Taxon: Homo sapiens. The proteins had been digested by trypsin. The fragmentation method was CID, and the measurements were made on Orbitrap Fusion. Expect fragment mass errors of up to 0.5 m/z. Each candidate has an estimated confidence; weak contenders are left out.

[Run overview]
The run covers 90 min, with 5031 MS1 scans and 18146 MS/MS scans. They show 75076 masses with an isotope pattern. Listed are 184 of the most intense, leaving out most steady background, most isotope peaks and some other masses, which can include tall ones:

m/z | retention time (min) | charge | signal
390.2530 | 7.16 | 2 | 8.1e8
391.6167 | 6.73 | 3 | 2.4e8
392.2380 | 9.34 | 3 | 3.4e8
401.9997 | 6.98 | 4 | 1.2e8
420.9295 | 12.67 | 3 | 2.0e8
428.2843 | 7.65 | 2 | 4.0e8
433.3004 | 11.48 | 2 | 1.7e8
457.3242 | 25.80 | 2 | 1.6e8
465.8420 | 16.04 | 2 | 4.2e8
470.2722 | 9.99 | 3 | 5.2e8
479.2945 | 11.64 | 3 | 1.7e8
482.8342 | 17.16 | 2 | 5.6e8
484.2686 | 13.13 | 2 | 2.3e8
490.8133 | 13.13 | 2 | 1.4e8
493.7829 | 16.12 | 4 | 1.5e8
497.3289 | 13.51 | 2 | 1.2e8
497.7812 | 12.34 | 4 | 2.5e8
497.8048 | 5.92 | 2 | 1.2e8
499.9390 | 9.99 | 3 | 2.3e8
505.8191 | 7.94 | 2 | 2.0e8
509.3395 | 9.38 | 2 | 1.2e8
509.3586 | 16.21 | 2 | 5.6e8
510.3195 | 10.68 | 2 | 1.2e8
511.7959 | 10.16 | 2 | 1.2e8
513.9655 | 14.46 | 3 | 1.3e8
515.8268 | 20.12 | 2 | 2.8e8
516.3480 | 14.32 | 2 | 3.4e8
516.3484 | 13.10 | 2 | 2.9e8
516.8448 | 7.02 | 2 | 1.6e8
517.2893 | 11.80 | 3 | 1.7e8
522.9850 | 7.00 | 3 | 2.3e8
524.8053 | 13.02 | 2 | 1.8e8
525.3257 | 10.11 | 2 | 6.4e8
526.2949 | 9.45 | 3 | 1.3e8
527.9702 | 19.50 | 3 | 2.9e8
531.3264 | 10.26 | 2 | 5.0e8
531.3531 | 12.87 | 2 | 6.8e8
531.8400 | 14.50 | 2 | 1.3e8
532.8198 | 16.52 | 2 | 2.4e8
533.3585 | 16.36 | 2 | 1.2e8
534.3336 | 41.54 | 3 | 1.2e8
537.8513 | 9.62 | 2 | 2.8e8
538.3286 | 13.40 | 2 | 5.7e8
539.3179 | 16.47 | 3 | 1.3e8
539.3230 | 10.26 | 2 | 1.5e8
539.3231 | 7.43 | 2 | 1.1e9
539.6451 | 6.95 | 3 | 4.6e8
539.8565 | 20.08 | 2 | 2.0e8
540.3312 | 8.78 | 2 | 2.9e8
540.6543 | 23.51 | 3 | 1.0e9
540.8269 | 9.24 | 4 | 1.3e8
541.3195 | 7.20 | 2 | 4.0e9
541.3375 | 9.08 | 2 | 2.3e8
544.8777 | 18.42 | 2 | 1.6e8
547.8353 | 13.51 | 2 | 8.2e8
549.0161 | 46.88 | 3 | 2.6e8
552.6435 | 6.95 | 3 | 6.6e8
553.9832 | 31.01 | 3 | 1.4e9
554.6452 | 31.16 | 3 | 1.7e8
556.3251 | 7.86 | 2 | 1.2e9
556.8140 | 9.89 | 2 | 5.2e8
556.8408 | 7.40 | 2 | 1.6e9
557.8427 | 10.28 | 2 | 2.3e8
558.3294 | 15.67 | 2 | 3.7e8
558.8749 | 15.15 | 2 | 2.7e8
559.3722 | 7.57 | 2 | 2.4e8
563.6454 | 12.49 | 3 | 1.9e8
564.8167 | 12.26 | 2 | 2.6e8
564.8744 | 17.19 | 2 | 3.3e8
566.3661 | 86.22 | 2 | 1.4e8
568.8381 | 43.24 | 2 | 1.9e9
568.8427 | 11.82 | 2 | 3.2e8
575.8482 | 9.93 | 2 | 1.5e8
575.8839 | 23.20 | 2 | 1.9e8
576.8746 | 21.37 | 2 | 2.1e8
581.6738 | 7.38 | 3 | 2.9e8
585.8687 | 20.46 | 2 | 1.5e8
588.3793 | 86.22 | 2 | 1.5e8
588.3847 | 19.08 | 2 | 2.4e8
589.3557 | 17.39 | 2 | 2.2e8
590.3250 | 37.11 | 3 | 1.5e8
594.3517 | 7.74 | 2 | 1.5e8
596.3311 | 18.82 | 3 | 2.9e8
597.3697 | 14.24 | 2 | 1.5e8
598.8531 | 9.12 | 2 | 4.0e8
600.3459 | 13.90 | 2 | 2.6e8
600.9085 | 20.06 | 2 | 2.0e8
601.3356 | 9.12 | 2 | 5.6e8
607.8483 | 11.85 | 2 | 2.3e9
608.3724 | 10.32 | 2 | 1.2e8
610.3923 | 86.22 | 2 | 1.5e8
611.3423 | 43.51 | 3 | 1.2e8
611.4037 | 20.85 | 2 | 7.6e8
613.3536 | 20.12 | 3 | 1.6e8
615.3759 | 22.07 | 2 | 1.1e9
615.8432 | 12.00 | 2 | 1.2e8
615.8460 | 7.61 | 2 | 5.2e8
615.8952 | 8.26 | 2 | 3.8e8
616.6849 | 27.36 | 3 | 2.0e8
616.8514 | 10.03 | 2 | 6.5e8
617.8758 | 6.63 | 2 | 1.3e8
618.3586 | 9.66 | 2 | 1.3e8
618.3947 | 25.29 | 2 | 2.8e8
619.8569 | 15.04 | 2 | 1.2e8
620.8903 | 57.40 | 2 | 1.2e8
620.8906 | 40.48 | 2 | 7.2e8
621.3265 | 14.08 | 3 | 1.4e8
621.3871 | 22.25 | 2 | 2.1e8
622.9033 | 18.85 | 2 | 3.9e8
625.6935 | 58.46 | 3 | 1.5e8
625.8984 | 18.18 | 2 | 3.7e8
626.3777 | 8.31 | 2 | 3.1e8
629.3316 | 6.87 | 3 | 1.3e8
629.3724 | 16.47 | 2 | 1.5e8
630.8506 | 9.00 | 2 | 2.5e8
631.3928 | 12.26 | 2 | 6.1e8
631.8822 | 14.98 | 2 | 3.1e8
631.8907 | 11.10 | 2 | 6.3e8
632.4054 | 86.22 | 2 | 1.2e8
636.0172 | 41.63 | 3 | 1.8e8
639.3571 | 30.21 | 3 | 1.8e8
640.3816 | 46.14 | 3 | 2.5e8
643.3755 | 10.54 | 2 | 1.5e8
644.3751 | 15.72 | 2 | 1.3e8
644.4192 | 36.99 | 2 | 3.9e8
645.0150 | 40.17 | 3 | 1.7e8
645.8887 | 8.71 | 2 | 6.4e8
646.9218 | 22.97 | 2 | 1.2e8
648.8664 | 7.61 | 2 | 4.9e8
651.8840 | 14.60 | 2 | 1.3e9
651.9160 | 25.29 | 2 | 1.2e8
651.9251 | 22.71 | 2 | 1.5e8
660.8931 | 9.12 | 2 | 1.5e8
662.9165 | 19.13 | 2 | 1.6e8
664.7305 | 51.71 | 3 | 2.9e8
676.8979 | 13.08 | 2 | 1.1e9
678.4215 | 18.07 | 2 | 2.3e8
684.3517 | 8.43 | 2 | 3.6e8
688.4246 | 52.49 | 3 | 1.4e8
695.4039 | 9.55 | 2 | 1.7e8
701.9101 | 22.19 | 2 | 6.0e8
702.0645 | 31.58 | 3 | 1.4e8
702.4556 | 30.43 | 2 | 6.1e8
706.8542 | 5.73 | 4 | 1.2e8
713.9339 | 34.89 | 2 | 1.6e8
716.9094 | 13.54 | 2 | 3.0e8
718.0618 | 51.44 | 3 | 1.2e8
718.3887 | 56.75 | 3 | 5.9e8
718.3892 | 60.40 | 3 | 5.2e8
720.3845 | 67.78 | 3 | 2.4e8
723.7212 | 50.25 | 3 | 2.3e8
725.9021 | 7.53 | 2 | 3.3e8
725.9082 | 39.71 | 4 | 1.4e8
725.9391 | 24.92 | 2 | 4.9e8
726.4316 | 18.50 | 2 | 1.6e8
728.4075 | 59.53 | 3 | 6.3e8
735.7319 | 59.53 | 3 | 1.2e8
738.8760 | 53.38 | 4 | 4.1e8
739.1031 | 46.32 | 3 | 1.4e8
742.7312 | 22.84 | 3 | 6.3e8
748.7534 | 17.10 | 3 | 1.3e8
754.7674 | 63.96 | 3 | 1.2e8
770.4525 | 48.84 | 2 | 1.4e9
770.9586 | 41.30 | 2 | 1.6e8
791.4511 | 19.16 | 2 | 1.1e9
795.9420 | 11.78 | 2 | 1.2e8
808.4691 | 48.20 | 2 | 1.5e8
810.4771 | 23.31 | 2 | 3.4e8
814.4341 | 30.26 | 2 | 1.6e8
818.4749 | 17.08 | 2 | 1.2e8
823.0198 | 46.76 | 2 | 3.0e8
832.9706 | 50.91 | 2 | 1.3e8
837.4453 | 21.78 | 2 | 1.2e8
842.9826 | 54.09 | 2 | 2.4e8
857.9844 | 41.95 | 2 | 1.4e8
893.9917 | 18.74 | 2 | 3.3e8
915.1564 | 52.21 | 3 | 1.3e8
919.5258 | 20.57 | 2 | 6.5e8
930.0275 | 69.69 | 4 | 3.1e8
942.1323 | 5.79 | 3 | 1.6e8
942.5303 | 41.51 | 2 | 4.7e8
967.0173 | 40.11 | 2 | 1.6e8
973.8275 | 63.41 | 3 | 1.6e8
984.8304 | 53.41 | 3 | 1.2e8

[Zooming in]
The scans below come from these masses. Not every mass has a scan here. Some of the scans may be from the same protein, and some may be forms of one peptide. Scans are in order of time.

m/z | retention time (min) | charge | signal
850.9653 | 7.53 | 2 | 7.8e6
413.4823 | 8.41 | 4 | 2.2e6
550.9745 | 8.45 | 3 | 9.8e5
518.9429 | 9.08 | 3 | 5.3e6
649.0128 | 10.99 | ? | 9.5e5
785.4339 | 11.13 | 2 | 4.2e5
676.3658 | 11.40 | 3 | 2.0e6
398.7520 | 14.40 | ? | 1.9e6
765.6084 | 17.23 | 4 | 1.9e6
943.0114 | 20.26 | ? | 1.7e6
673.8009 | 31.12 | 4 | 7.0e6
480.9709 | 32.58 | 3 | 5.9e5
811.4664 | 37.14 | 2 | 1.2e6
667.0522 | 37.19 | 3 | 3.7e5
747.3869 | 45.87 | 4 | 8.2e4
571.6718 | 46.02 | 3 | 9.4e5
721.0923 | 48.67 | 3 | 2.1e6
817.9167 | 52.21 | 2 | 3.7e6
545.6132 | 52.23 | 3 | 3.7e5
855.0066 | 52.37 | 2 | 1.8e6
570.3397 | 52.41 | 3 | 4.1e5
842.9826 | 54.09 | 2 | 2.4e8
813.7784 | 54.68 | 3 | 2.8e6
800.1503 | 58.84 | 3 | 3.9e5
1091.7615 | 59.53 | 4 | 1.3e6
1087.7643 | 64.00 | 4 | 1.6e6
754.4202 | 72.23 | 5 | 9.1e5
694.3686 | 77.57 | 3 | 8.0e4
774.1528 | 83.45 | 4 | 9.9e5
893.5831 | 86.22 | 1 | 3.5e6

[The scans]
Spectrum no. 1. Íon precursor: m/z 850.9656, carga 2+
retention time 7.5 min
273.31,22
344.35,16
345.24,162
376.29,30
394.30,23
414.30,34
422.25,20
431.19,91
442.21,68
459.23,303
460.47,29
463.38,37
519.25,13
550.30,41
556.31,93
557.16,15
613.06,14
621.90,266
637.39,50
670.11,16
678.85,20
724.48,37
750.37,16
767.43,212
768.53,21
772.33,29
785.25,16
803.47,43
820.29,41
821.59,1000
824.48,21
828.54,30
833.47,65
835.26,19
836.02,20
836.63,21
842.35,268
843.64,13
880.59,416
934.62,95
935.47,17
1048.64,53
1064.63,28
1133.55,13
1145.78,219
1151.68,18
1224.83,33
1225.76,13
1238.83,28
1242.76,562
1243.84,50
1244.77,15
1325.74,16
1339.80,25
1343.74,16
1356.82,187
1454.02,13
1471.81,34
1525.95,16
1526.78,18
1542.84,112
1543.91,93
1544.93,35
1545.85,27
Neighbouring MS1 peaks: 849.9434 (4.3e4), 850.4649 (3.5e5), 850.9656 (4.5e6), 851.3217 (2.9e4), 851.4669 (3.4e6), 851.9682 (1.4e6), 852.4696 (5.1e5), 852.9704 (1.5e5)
Best match: [TMT6plex]-DNPPNIPSSSSK[TMT6plex]
Posterior probability: 0.99
Ions assigned: 345.24 b1, 376.29 y1, 431.19 a2, 442.21 b2-NH3, 459.23 b2, 463.38 y2, 550.30 y3, 556.31 b3, 557.16 b3 13C, 621.90 y10 2+, 637.39 y4, 724.48 y5, 767.43 b5, 768.53 b5 13C, 803.47 y6-H2O, 821.59 y6, 842.35 prec-H2O 2+, 880.59 b6, 934.62 y7, 935.47 y7 13C, 1048.64 y8, 1064.63 b8, 1145.78 y9, 1151.68 b9, 1224.83 y10-H2O, 1238.83 b10, 1242.76 y10, 1243.84 y10 13C, 1325.74 b11, 1339.80 y11-NH3, 1356.82 y11

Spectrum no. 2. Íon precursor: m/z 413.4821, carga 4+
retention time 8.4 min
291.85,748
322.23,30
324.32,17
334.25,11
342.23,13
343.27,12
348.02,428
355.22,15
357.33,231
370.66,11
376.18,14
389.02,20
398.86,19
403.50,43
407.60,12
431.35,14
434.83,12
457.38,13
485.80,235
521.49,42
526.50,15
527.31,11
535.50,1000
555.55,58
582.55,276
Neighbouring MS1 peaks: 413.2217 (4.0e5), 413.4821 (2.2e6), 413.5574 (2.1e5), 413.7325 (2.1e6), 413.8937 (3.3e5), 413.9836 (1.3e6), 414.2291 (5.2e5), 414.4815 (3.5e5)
Best match: [TMT6plex]-IAQPHHGVPYFR
Posterior probability: 0.99
Ions assigned: 291.85 y4 2+, 322.23 y2, 357.33 b8 3+, 389.02 b5 2+, 485.80 b7 2+, 535.50 b8 2+, 555.55 y9 2+, 582.55 y4

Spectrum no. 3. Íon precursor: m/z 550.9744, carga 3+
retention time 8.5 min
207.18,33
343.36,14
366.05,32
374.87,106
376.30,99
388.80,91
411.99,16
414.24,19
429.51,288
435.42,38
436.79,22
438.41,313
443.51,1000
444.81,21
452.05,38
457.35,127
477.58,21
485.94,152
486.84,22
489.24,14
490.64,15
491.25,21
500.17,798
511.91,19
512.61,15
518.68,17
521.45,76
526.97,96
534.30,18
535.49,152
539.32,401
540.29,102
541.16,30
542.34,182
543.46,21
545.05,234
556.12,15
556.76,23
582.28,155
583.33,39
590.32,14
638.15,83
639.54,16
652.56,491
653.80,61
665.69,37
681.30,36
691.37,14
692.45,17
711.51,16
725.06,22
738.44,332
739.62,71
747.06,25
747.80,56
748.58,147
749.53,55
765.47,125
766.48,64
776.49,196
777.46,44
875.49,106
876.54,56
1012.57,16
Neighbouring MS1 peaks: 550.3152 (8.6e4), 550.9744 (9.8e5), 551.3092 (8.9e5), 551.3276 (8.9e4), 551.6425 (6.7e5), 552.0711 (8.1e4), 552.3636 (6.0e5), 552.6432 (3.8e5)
The same neutral mass as scan 2, in a different charge state and at about the same time. The peaks in common include scan 2's b5 2+, b7 2+, b8 2+ and y4.
Best match: [TMT6plex]-IAQPHHGVPYFR
Posterior probability: 0.99
Ions assigned: 388.80 b5 2+, 438.41 y7 2+, 457.35 b6 2+, 485.94 b7 2+, 535.49 b8 2+, 542.34 b3, 543.46 b3 13C, 545.05 prec-H2O 3+, 582.28 y4, 583.33 y4 13C, 665.69 b10 2+, 681.30 y5, 738.44 y6, 739.62 y6 13C, 748.58 a5, 776.49 b5, 777.46 b5 13C, 875.49 y7, 876.54 y7 13C, 1012.57 y8

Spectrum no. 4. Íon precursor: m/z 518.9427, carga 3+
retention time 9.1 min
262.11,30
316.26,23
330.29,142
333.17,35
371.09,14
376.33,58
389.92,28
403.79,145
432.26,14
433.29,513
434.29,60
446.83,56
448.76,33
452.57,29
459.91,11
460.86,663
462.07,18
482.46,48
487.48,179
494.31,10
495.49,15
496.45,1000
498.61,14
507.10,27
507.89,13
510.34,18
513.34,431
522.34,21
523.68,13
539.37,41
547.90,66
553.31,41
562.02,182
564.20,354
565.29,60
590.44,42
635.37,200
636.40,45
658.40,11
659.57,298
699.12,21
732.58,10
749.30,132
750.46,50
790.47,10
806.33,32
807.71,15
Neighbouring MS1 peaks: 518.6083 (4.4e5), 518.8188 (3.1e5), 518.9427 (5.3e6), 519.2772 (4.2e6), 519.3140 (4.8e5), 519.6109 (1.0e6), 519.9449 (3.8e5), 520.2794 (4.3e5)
Best match: [TMT6plex]-YEHFNAMGK[TMT6plex]
Posterior probability: 0.99
Ions assigned: 330.29 b3 2+, 376.33 y1, 403.79 b4 2+, 433.29 y2, 434.29 y2 13C, 448.76 y6 2+, 460.86 b5 2+, 487.48 b6-H2O 2+, 496.45 b6 2+, 513.34 prec-H2O 3+, 522.34 b2, 562.02 b7 2+, 564.20 y3, 565.29 y3 13C, 590.44 b8 2+, 635.37 y4, 636.40 y4 13C, 659.57 b3, 749.30 y5, 750.46 y5 13C, 806.33 b4

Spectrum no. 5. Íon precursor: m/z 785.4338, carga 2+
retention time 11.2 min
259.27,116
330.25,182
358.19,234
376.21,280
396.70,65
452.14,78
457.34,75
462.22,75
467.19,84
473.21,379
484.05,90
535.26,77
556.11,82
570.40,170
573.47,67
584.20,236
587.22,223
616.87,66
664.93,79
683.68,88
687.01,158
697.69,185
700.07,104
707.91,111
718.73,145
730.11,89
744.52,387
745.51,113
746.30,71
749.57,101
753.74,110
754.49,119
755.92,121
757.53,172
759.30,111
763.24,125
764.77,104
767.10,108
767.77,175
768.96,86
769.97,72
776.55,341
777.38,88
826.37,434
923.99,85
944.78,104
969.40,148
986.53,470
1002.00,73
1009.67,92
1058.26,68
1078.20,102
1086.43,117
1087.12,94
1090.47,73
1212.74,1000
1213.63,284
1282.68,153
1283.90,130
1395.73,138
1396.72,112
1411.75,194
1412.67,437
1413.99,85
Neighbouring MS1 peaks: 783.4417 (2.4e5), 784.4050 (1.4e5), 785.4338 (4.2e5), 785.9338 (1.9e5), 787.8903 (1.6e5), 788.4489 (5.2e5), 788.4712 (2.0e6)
Best match: [TMT6plex]-GAPEGGQPYPVLR
Posterior probability: 0.99
Ions assigned: 259.27 a1, 330.25 a2, 358.19 b2, 467.19 y4-NH3, 584.20 b4, 744.52 y6, 745.51 y6 13C, 776.55 prec-H2O 2+, 826.37 b7, 986.53 y9, 1086.43 b9, 1212.74 y11, 1213.63 y11 13C, 1282.68 b11, 1395.73 b12, 1396.72 b12 13C

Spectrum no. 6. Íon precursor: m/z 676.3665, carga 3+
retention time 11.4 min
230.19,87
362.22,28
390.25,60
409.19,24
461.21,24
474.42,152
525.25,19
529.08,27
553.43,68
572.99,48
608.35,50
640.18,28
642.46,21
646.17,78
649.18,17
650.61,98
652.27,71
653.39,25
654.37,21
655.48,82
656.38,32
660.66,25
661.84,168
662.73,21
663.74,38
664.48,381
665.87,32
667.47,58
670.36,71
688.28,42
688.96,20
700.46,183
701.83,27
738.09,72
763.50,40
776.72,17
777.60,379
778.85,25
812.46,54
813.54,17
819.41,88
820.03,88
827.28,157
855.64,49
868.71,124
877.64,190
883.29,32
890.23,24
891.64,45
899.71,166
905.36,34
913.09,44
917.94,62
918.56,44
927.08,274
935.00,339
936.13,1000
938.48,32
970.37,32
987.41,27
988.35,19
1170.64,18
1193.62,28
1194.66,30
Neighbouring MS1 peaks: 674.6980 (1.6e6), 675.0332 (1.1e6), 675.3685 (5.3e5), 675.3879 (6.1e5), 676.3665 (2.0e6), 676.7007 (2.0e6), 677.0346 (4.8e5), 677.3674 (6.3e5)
Best match: [TMT6plex]-C[Carbamidomethyl]YVC[Carbamidomethyl]ASK[TMT6plex]PEVTVR
Posterior probability: 0.99
Ions assigned: 362.22 a1, 390.25 b1, 474.42 y4, 553.43 b2, 572.99 y8 2+, 608.35 y9 2+, 652.27 b3, 653.39 b3 13C, 655.48 b7-H2O 2+, 664.48 b7 2+, 700.46 y6, 738.09 y11 2+, 777.60 b9 2+, 812.46 b4, 813.54 b4 13C, 819.41 y12 2+, 827.28 b10 2+, 868.71 b11-H2O 2+, 877.64 b11 2+, 927.08 b12 2+, 970.37 b6

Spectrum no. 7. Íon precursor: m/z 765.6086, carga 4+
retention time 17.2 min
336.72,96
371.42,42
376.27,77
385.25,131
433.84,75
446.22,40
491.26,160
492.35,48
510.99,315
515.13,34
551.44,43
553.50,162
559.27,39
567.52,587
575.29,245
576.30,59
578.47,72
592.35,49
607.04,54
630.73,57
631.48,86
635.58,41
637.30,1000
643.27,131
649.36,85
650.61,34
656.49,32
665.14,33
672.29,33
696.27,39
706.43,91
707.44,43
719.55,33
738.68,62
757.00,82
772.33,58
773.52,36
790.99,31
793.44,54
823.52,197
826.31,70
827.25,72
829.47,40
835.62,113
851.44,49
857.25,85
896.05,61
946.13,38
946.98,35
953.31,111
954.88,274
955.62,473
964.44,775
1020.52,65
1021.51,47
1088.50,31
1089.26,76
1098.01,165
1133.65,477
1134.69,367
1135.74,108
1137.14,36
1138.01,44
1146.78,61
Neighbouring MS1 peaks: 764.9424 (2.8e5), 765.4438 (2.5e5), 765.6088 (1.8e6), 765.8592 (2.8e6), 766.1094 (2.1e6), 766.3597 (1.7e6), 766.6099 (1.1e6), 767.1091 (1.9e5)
Best match: [TMT6plex]-GQC[Carbamidomethyl]PPPPGLPC[Carbamidomethyl]PC[Carbamidomethyl]TGVSDC[Carbamidomethyl]SGGTDK[TMT6plex]
Posterior probability: 0.99
Ions assigned: 336.72 b4 2+, 376.27 y1, 385.25 b5 2+, 491.26 y2, 492.35 y2 13C, 510.99 b8 2+, 567.52 b9 2+, 575.29 b3, 576.30 b3 13C, 592.35 y3, 649.36 y4, 672.29 b4, 706.43 y5, 707.44 y5 13C, 793.44 y6, 835.62 y14 2+, 953.31 y7 or b16 2+, 954.88 y16-H2O 2+, 1133.65 b9, 1134.69 b9 13C

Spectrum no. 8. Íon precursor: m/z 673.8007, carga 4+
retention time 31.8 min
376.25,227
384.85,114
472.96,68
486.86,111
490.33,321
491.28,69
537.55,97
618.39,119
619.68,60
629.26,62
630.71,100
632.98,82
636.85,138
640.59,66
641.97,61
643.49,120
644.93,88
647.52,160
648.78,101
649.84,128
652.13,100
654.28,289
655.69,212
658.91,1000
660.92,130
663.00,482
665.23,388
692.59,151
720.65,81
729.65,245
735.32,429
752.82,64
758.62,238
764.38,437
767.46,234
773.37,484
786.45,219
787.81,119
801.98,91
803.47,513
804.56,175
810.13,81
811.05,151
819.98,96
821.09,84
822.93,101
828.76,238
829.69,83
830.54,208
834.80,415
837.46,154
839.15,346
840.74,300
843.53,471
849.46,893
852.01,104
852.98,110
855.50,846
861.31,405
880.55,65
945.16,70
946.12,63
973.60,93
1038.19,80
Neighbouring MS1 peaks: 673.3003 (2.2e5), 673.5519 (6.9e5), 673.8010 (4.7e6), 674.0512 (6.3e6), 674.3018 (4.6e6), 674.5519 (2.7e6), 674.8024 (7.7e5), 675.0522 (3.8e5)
Best match: unknown

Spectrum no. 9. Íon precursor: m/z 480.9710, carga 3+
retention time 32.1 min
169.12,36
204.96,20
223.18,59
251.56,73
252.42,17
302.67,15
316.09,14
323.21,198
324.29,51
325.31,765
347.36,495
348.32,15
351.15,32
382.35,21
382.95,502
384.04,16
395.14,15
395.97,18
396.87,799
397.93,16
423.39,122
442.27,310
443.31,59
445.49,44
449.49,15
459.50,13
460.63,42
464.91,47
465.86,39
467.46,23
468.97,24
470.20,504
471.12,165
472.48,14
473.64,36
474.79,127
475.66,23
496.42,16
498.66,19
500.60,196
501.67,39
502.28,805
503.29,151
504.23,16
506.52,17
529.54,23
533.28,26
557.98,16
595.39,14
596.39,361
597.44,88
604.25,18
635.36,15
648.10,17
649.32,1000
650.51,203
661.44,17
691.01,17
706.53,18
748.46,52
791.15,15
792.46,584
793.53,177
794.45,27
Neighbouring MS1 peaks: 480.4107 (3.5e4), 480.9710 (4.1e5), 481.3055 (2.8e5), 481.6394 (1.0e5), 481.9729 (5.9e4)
Best match: [TMT6plex]-LVPGPVFGS[Dehydrated]K[TMT6plex]
Posterior probability: 0.90
Ions assigned: 223.18 y2 2+, 325.31 y4 2+, 347.36 b5 2+, 396.87 b6 2+, 423.39 y6 2+, 442.27 b2, 443.31 b2 13C, 470.20 b7 2+, 500.60 y8 2+, 502.28 y3, 503.29 y3 13C, 533.28 b9 2+, 596.39 b4, 597.44 b4 13C, 649.32 y4, 650.51 y4 13C, 748.46 y5, 792.46 b6, 793.53 b6 13C

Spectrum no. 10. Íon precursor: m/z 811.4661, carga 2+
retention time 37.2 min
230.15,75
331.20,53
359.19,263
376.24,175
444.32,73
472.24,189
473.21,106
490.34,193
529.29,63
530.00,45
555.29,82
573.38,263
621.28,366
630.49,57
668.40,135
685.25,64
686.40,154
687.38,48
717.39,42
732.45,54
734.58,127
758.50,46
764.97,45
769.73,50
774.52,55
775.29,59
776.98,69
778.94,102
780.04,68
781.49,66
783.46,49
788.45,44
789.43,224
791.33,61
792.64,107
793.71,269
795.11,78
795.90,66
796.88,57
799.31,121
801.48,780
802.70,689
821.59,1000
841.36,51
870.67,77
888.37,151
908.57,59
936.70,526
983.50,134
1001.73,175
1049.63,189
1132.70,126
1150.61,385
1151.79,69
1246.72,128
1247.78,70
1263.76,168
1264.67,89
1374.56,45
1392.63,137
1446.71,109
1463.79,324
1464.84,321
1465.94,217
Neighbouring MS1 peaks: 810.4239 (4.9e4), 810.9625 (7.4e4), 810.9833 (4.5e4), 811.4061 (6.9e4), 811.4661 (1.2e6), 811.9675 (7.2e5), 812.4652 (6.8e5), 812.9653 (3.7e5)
Best match: [TMT6plex]-ELTIDSIMNK[TMT6plex]
Posterior probability: 0.99
Ions assigned: 331.20 a1, 359.19 b1, 376.24 y1, 444.32 a2, 472.24 b2, 490.34 y2, 555.29 b3-H2O, 573.38 b3, 621.28 y3, 668.40 b4-H2O, 686.40 b4, 687.38 b4 13C, 717.39 y4-NH3, 734.58 y4, 783.46 b5-H2O, 801.48 b5, 821.59 y5, 888.37 b6, 936.70 y6, 983.50 b7-H2O, 1001.73 b7, 1049.63 y7, 1132.70 b8, 1150.61 y8, 1151.79 y8 13C, 1246.72 b9, 1247.78 b9 13C, 1263.76 y9, 1264.67 y9 13C

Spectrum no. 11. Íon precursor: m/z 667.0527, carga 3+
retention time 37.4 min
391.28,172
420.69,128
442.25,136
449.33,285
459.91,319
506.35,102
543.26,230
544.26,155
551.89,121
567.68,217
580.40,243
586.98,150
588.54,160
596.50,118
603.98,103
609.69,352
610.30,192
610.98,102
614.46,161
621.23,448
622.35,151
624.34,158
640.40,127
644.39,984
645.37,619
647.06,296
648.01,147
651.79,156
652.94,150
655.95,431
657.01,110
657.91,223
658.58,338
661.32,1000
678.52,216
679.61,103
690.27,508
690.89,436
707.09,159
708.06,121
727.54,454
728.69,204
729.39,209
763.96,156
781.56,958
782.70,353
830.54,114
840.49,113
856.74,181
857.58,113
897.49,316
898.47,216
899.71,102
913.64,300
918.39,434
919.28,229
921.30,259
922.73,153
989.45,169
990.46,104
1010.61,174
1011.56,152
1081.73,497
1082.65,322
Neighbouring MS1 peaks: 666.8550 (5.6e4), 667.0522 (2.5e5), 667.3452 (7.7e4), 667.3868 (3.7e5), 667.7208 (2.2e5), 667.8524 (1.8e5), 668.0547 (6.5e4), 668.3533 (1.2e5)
Best match: [TMT6plex]-VVDAILGLAHHGNGQLR
Posterior probability: 0.99
Ions assigned: 459.91 y8 2+, 543.26 b3, 580.40 y11 2+, 596.50 b4-H2O, 610.30 b10 2+, 614.46 b4, 644.39 y6, 661.32 prec-H2O 3+, 678.52 b11 2+, 707.09 b12 2+, 727.54 b5, 728.69 b5 13C, 763.96 b13 2+, 781.56 y7, 782.70 y7 13C, 840.49 b6, 856.74 b15 2+, 897.49 b7, 898.47 b7 13C, 918.39 y8, 919.28 y8 13C, 989.45 y9, 990.46 y9 13C, 1010.61 b8, 1081.73 b9, 1082.65 b9 13C

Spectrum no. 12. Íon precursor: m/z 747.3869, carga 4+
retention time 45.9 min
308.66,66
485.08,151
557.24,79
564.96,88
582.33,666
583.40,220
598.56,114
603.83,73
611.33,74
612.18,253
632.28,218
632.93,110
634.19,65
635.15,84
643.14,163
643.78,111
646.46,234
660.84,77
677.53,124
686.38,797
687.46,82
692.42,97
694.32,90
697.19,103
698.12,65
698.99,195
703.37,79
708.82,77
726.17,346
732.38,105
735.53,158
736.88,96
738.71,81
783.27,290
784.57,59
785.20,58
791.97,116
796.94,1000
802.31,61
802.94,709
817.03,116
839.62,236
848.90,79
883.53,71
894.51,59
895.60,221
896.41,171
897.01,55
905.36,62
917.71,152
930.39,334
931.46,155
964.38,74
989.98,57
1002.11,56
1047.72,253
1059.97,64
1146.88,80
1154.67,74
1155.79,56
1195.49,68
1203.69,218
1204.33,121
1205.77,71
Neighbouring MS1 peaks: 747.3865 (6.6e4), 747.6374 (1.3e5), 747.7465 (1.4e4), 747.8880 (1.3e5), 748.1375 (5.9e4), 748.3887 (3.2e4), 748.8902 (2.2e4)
Best match: [TMT6plex]-LFSGPYPYHIC[Carbamidomethyl]IIHEFSNPPNVR
Posterior probability: 0.99
Ions assigned: 485.08 y4, 582.33 y5, 583.40 y5 13C, 634.19 b4, 646.46 b9 2+ or y11-H2O 2+, 686.38 b15 3+, 735.53 b16 3+, 783.27 y7, 785.20 y19 3+, 791.97 y13 2+, 839.62 b12 2+ or y14-H2O 2+, 894.51 b6, 930.39 y8, 931.46 y8 13C, 964.38 b14 2+, 1154.67 b8, 1155.79 b8 13C, 1205.77 y20 2+

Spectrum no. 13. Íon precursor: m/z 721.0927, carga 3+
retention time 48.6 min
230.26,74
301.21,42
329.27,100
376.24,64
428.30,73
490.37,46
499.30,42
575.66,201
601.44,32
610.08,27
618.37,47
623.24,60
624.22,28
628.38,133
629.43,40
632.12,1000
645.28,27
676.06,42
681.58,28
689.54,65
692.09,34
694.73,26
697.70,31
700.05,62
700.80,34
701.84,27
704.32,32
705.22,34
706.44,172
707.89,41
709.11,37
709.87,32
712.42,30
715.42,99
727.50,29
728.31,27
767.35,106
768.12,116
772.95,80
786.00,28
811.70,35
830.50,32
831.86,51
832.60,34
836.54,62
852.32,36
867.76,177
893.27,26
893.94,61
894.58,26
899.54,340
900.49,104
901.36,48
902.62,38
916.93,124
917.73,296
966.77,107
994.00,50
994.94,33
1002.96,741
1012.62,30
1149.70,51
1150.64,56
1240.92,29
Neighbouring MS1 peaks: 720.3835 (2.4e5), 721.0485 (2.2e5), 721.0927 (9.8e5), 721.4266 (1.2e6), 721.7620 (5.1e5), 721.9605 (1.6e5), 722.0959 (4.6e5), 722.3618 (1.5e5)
Best match: no confident match

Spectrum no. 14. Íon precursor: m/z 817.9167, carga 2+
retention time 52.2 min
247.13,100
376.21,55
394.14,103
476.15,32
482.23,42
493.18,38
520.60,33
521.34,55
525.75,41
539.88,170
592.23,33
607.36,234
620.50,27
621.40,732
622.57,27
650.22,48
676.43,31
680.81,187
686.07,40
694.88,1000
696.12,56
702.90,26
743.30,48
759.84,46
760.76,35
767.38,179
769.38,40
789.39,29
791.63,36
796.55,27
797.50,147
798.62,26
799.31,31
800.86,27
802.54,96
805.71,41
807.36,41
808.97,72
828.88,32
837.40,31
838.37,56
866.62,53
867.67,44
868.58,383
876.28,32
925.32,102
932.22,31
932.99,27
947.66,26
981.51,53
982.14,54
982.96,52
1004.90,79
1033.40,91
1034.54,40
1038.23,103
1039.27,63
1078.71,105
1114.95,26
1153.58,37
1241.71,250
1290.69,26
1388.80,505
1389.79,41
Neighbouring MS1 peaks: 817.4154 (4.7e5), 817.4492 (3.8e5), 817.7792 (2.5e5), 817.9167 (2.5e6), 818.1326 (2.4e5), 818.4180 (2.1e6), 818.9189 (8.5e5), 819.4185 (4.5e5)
Best match: [TMT6plex]-DHPAFAPLYFPM
Posterior probability: 0.99
Ions assigned: 247.13 y2, 376.21 y3-H2O, 394.14 y3, 482.23 b2, 539.88 b8 2+, 621.40 b9 2+, 650.22 b4, 694.88 b10 2+, 767.38 y6, 769.38 a5, 797.50 b5, 798.62 b5 13C, 808.97 prec-H2O 2+, 838.37 y7, 868.58 b6, 947.66 b7-H2O, 1078.71 b8, 1153.58 y10, 1241.71 b9, 1290.69 y11, 1388.80 b10, 1389.79 b10 13C

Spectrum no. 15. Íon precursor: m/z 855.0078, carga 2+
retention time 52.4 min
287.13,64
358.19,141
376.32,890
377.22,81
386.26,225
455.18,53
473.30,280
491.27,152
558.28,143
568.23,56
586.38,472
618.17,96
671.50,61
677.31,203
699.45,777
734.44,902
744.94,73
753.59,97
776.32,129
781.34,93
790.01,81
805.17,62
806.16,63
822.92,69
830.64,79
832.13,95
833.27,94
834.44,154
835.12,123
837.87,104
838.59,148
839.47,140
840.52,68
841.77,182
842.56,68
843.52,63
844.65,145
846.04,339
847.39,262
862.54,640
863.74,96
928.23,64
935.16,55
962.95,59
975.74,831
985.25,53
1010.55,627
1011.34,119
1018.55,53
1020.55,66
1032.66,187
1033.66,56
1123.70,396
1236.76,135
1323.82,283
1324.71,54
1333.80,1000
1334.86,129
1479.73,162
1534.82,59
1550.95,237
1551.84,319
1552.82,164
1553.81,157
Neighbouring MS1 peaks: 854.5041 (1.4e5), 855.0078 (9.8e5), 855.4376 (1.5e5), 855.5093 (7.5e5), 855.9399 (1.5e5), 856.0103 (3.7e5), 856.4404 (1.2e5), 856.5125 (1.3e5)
Best match: [TMT6plex]-GVSLLYIGWDK[TMT6plex]
Posterior probability: 0.99
Ions assigned: 287.13 b1, 358.19 a2 or y1-H2O, 376.32 y1, 377.22 y1 13C, 386.26 b2, 455.18 b3-H2O, 473.30 b3, 491.27 y2, 568.23 b4-H2O, 586.38 b4, 671.50 a5, 677.31 y3, 699.45 b5, 734.44 y4, 846.04 prec-H2O 2+, 847.39 y5, 862.54 b6, 975.74 b7, 1010.55 y6, 1032.66 b8, 1033.66 b8 13C, 1123.70 y7, 1236.76 y8, 1323.82 y9, 1324.71 y9 13C, 1333.80 b10, 1334.86 b10 13C

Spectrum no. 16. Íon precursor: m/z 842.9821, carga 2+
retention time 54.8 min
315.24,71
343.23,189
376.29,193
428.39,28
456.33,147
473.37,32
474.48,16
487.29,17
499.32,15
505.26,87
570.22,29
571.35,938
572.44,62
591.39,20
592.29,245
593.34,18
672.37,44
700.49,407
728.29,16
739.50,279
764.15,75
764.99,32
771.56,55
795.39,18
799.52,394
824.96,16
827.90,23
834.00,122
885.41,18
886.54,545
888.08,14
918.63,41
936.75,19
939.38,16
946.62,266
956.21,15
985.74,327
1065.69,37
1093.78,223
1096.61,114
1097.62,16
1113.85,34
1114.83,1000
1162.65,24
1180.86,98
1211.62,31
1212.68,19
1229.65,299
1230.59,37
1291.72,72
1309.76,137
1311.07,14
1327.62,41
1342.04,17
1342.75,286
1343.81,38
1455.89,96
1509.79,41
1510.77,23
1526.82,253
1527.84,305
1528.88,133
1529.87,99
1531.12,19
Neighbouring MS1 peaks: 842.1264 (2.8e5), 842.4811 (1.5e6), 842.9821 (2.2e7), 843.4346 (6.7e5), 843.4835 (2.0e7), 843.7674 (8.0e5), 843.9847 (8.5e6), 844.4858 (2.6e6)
Best match: [TMT6plex]-LLDEVFFSEK[TMT6plex]
Posterior probability: 0.99
Ions assigned: 315.24 a1, 343.23 b1, 376.29 y1, 428.39 a2, 456.33 b2, 505.26 y2, 571.35 b3, 572.44 b3 13C, 592.29 y3, 593.34 y3 13C, 700.49 b4, 739.50 y4, 771.56 a5, 799.52 b5, 834.00 prec-H2O 2+, 886.54 y5, 918.63 a6, 946.62 b6, 985.74 y6, 1065.69 a7, 1093.78 b7, 1096.61 y7-H2O, 1114.83 y7, 1162.65 b8-H2O, 1180.86 b8, 1211.62 y8-H2O, 1229.65 y8, 1230.59 y8 13C, 1291.72 b9-H2O, 1309.76 b9, 1342.75 y9, 1343.81 y9 13C

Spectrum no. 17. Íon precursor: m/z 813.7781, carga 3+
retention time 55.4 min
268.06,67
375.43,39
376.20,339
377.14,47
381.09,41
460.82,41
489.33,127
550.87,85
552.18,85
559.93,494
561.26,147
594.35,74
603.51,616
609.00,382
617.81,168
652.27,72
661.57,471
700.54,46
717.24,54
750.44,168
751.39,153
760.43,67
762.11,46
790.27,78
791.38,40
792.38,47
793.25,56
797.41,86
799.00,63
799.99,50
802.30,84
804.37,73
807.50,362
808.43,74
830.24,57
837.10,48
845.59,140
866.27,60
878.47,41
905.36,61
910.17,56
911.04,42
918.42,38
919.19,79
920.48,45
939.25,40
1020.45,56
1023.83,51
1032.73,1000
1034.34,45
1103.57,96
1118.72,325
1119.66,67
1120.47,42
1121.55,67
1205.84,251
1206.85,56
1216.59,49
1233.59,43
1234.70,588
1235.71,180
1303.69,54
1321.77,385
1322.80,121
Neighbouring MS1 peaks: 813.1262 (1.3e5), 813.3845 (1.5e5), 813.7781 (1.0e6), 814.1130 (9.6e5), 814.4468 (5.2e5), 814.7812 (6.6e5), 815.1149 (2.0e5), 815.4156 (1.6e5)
Best match: [TMT6plex]-FNGEDIDTISPTLGFNIK[TMT6plex]
Posterior probability: 0.99
Ions assigned: 376.20 y1, 460.82 y6 2+, 489.33 y2, 559.93 y8 2+, 561.26 b8 2+, 603.51 y3 or y9 2+, 609.00 b9-H2O 2+, 617.81 b9 2+, 661.57 b10 2+, 750.44 y4, 760.43 b12 2+, 792.38 b5, 807.50 y5, 808.43 y5 13C, 845.59 b14 2+, 905.36 b6, 919.19 b15 2+, 920.48 y6, 1020.45 b7, 1032.73 b17 2+, 1103.57 b8-H2O, 1118.72 y8, 1119.66 y8 13C, 1121.55 b8, 1205.84 y9, 1206.85 y9 13C, 1234.70 b9, 1235.71 b9 13C, 1303.69 b10-H2O, 1321.77 b10, 1322.80 b10 13C

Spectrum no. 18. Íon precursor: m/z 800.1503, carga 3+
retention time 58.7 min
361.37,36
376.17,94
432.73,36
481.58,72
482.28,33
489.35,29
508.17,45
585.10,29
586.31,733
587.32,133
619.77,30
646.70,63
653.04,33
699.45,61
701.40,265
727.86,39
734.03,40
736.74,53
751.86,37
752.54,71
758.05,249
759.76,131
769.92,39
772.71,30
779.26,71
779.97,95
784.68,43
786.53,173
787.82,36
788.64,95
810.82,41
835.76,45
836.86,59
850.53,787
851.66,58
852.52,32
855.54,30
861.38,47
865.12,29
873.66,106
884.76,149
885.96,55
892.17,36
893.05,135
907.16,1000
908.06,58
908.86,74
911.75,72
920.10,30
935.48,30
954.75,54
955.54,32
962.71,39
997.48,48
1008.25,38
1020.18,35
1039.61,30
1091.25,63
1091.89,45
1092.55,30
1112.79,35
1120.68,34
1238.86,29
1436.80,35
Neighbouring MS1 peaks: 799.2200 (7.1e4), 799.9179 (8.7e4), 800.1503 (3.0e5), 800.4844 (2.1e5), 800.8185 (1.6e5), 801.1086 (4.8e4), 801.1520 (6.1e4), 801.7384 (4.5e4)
Best match: [TMT6plex]-FK[TMT6plex]LDEFYIGQIPLK[TMT6plex]
Posterior probability: 0.99
Ions assigned: 376.17 y1, 489.35 y2, 586.31 y3, 587.32 y3 13C, 619.77 b6 2+, 699.45 y4, 701.40 b7 2+, 758.05 b8 2+, 786.53 b9 2+, 850.53 b10 2+, 907.16 b11 2+, 1436.80 y10

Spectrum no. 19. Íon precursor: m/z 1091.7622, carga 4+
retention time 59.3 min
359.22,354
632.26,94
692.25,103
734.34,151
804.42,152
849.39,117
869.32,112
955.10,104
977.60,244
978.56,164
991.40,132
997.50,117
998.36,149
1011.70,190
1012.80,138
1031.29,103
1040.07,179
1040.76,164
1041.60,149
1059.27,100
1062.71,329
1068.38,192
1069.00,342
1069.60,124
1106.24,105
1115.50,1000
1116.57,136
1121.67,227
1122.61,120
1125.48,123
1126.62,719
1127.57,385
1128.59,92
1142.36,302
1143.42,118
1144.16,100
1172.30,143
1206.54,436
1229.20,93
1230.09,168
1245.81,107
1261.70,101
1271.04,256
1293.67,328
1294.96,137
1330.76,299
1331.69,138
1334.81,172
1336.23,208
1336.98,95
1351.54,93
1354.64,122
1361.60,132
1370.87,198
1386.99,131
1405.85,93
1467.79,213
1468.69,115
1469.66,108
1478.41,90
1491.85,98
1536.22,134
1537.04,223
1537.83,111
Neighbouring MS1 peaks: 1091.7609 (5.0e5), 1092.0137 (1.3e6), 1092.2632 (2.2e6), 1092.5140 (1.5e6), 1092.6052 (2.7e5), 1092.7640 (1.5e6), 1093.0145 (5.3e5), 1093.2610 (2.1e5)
Best match: [TMT6plex]-M[Oxidation]YTDIQEPMLSAAQEQFGGNPFASLVSNTSSGEGSQPSR
Posterior probability: 0.90
Ions assigned: 359.22 y3, 991.40 y10, 997.50 b6, 1011.70 y20 2+, 1040.07 y21 2+, 1069.00 y22 2+, 1126.62 b7, 1127.57 b7 13C, 1142.36 y23 2+, 1172.30 b19 2+, 1206.54 y12, 1229.20 b20 2+, 1293.67 y13, 1334.81 y26 2+, 1351.54 b22 2+, 1354.64 b9, 1386.99 b23 2+, 1405.85 y28 2+, 1467.79 b10, 1468.69 b10 13C, 1536.22 b26 2+

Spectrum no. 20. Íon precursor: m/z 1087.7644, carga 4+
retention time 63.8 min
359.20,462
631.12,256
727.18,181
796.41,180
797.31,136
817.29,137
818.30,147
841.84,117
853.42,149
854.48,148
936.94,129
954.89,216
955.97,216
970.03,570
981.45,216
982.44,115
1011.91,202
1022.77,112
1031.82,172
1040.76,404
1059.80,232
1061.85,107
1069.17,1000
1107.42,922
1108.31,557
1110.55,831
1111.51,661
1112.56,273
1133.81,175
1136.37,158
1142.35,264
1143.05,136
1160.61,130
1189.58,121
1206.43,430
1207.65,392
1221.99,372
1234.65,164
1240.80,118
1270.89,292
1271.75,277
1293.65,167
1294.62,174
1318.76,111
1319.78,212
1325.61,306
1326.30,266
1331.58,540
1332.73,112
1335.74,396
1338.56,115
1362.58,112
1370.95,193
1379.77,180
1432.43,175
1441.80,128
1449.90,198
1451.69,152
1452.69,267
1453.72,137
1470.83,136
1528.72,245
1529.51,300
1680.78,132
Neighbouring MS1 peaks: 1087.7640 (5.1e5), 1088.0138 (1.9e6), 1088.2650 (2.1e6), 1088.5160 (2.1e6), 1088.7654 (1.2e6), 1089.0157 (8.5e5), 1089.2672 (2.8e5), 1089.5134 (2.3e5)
Compared with scan 19, the neutral mass is about 15.99 Da lighter. The peaks in common include that scan's y3, y12, y13, y20 2+ and y23 2+. Moved by the same mass, divided by the ion's charge: scan 19's b6 to 981.45, b7 to 1110.55, b9 to 1338.56, b10 to 1451.69, b26 2+ to 1528.72.
Best match: [TMT6plex]-MYTDIQEPMLSAAQEQFGGNPFASLVSNTSSGEGSQPSR
Posterior probability: 0.90
Ions assigned: 359.20 y3, 631.12 y6, 817.29 y8, 853.42 b5, 954.89 y19 2+, 981.45 b6, 982.44 b6 13C, 1011.91 y20 2+, 1110.55 b7, 1111.51 b7 13C, 1142.35 y23 2+, 1189.58 b8-H2O or y12-NH3, 1206.43 y12, 1270.89 y25 2+, 1293.65 y13, 1338.56 b9, 1451.69 b10, 1528.72 b26 2+, 1680.78 b13

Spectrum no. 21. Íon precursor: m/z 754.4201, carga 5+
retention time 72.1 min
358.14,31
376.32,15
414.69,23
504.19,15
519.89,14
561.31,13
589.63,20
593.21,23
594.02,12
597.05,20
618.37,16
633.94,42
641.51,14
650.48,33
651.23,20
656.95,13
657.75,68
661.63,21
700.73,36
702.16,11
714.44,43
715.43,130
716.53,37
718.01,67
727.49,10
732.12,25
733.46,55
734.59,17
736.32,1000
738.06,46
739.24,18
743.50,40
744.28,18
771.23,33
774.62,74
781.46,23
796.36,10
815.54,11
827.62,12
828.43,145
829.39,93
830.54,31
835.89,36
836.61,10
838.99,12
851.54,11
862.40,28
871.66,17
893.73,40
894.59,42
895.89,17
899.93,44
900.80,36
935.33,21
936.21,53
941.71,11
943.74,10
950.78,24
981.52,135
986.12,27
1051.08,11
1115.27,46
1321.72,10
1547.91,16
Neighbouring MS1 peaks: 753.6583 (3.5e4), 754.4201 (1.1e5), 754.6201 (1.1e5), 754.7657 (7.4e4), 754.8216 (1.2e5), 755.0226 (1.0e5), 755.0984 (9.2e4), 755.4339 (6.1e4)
Best match: [TMT6plex]-QSPVPILHGAAALADDLAEELQNK[TMT6plex]PLNSEIR
Posterior probability: 0.99
Ions assigned: 358.14 b1, 414.69 y7 2+, 593.21 y8 2+, 650.48 y9 2+, 828.43 y7, 829.39 y7 13C, 893.73 b16 2+, 899.93 y13 2+

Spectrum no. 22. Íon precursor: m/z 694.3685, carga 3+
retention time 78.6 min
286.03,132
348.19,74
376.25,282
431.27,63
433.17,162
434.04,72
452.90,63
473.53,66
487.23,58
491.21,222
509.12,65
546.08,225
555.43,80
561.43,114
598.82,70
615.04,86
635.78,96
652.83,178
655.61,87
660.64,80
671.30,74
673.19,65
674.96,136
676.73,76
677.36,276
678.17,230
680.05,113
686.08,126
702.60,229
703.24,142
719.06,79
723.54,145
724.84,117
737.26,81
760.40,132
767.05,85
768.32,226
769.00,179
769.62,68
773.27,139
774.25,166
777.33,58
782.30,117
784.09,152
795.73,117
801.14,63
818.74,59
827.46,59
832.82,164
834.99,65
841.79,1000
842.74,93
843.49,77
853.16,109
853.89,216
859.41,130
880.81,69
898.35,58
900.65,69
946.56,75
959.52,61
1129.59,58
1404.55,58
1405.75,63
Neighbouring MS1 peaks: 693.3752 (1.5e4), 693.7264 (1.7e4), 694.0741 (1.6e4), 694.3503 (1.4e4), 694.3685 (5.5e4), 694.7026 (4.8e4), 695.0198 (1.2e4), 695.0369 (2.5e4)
Best match: [Acetyl]-ADFGISAGQFVAVVWDK[TMT6plex]
Posterior probability: 0.99
Ions assigned: 348.19 a3, 376.25 y1, 433.17 b4, 491.21 y2, 677.36 y3, 703.24 b14 2+, 724.84 y11 2+, 768.32 y12 2+, 853.89 b16 2+ or y14 2+, 946.56 y6, 1404.55 b14, 1405.75 b14 13C

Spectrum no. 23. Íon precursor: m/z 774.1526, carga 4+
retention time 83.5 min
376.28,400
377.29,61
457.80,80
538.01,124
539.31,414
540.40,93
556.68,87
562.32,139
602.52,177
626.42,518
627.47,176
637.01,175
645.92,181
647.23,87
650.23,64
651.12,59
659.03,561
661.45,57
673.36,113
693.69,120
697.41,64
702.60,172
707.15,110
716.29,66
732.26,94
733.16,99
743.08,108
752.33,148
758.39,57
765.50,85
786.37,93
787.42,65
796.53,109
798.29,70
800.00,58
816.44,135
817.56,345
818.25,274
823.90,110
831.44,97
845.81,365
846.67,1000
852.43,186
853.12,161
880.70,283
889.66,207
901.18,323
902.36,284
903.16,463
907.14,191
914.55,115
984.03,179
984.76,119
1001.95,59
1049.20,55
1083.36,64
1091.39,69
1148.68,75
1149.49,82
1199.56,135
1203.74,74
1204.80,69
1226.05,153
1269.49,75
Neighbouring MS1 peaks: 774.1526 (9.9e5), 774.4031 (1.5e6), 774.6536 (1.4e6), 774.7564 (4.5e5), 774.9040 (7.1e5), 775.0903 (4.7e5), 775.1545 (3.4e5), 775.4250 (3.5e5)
Best match: [TMT6plex]-LTDNIQC[Carbamidomethyl]EIFQVLYEEATASYK[TMT6plex]
Posterior probability: 0.99
Ions assigned: 376.28 y1, 377.29 y1 13C, 539.31 y2, 540.40 y2 13C, 626.42 y3, 627.47 y3 13C, 645.92 y9 2+, 659.03 b9 2+, 673.36 b4, 697.41 y4, 702.60 y10 2+, 743.08 y11-H2O 2+, 752.33 y11 2+, 758.39 a5, 786.37 b5, 796.53 b11 2+, 798.29 y5, 845.81 b12 2+, 852.43 y6-NH3, 880.70 y13-H2O 2+, 889.66 y13 2+, 914.55 b6, 984.03 b14 2+, 1148.68 b17 2+, 1199.56 b18 2+, 1203.74 b8, 1204.80 b8 13C

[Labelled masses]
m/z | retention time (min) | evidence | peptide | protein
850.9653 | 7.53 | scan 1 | [TMT6plex]-DNPPNIPSSSSK[TMT6plex] | OXA1L
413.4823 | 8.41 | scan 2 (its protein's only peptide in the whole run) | [TMT6plex]-IAQPHHGVPYFR | DLGAP5 (rests on one peptide)
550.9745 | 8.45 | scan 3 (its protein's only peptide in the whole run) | [TMT6plex]-IAQPHHGVPYFR | DLGAP5 (rests on one peptide)
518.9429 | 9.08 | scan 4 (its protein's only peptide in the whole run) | [TMT6plex]-YEHFNAMGK[TMT6plex] | POR (rests on one peptide)
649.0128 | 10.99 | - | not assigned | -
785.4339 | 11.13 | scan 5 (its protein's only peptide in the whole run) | [TMT6plex]-GAPEGGQPYPVLR | MST1R (rests on one peptide)
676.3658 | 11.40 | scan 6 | [TMT6plex]-C[Carbamidomethyl]YVC[Carbamidomethyl]ASK[TMT6plex]PEVTVR | UBA2
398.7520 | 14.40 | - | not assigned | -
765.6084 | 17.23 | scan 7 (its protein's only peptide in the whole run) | [TMT6plex]-GQC[Carbamidomethyl]PPPPGLPC[Carbamidomethyl]PC[Carbamidomethyl]TGVSDC[Carbamidomethyl]SGGTDK[TMT6plex] | CD320 (rests on one peptide)
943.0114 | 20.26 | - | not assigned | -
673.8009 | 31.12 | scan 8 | not assigned | -
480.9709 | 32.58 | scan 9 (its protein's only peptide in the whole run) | [TMT6plex]-LVPGPVFGS[Dehydrated]K[TMT6plex] | LMAN2 (rests on one peptide)
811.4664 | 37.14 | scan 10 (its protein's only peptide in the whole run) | [TMT6plex]-ELTIDSIMNK[TMT6plex] | TTK (rests on one peptide)
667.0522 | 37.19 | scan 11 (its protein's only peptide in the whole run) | [TMT6plex]-VVDAILGLAHHGNGQLR | CARS2 (rests on one peptide)
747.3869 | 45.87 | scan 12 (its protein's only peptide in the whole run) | [TMT6plex]-LFSGPYPYHIC[Carbamidomethyl]IIHEFSNPPNVR | FBXO38 (rests on one peptide)
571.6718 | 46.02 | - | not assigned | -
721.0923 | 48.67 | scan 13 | not assigned | -
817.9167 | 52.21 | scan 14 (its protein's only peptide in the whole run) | [TMT6plex]-DHPAFAPLYFPM | HMOX2 (rests on one peptide)
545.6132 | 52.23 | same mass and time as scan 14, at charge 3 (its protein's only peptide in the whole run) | [TMT6plex]-DHPAFAPLYFPM | HMOX2 (rests on one peptide)
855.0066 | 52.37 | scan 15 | [TMT6plex]-GVSLLYIGWDK[TMT6plex] | PSMA4
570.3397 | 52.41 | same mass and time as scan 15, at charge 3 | [TMT6plex]-GVSLLYIGWDK[TMT6plex] | PSMA4
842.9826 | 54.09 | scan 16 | [TMT6plex]-LLDEVFFSEK[TMT6plex] | PSMA4
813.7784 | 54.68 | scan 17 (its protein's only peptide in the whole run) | [TMT6plex]-FNGEDIDTISPTLGFNIK[TMT6plex] | ARL2 (rests on one peptide)
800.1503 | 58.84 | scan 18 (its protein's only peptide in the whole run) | [TMT6plex]-FK[TMT6plex]LDEFYIGQIPLK[TMT6plex] | SETD1A (rests on one peptide)
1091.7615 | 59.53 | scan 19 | [TMT6plex]-M[Oxidation]YTDIQEPMLSAAQEQFGGNPFASLVSNTSSGEGSQPSR | UBQLN1
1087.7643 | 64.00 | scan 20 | [TMT6plex]-MYTDIQEPMLSAAQEQFGGNPFASLVSNTSSGEGSQPSR | UBQLN1
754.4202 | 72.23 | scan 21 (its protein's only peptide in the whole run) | [TMT6plex]-QSPVPILHGAAALADDLAEELQNK[TMT6plex]PLNSEIR | MPP7 (rests on one peptide)
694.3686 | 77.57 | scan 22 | [Acetyl]-ADFGISAGQFVAVVWDK[TMT6plex] | CIAPIN1
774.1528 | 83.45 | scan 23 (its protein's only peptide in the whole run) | [TMT6plex]-LTDNIQC[Carbamidomethyl]EIFQVLYEEATASYK[TMT6plex] | AK6 (rests on one peptide)
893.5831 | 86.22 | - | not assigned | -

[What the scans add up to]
- Scans 15 and 16: 2 peptides of Proteasome subunit alpha type-4 (PSMA4, P25789). These scans cover residues 55-64 and 131-141 of its 261 residues.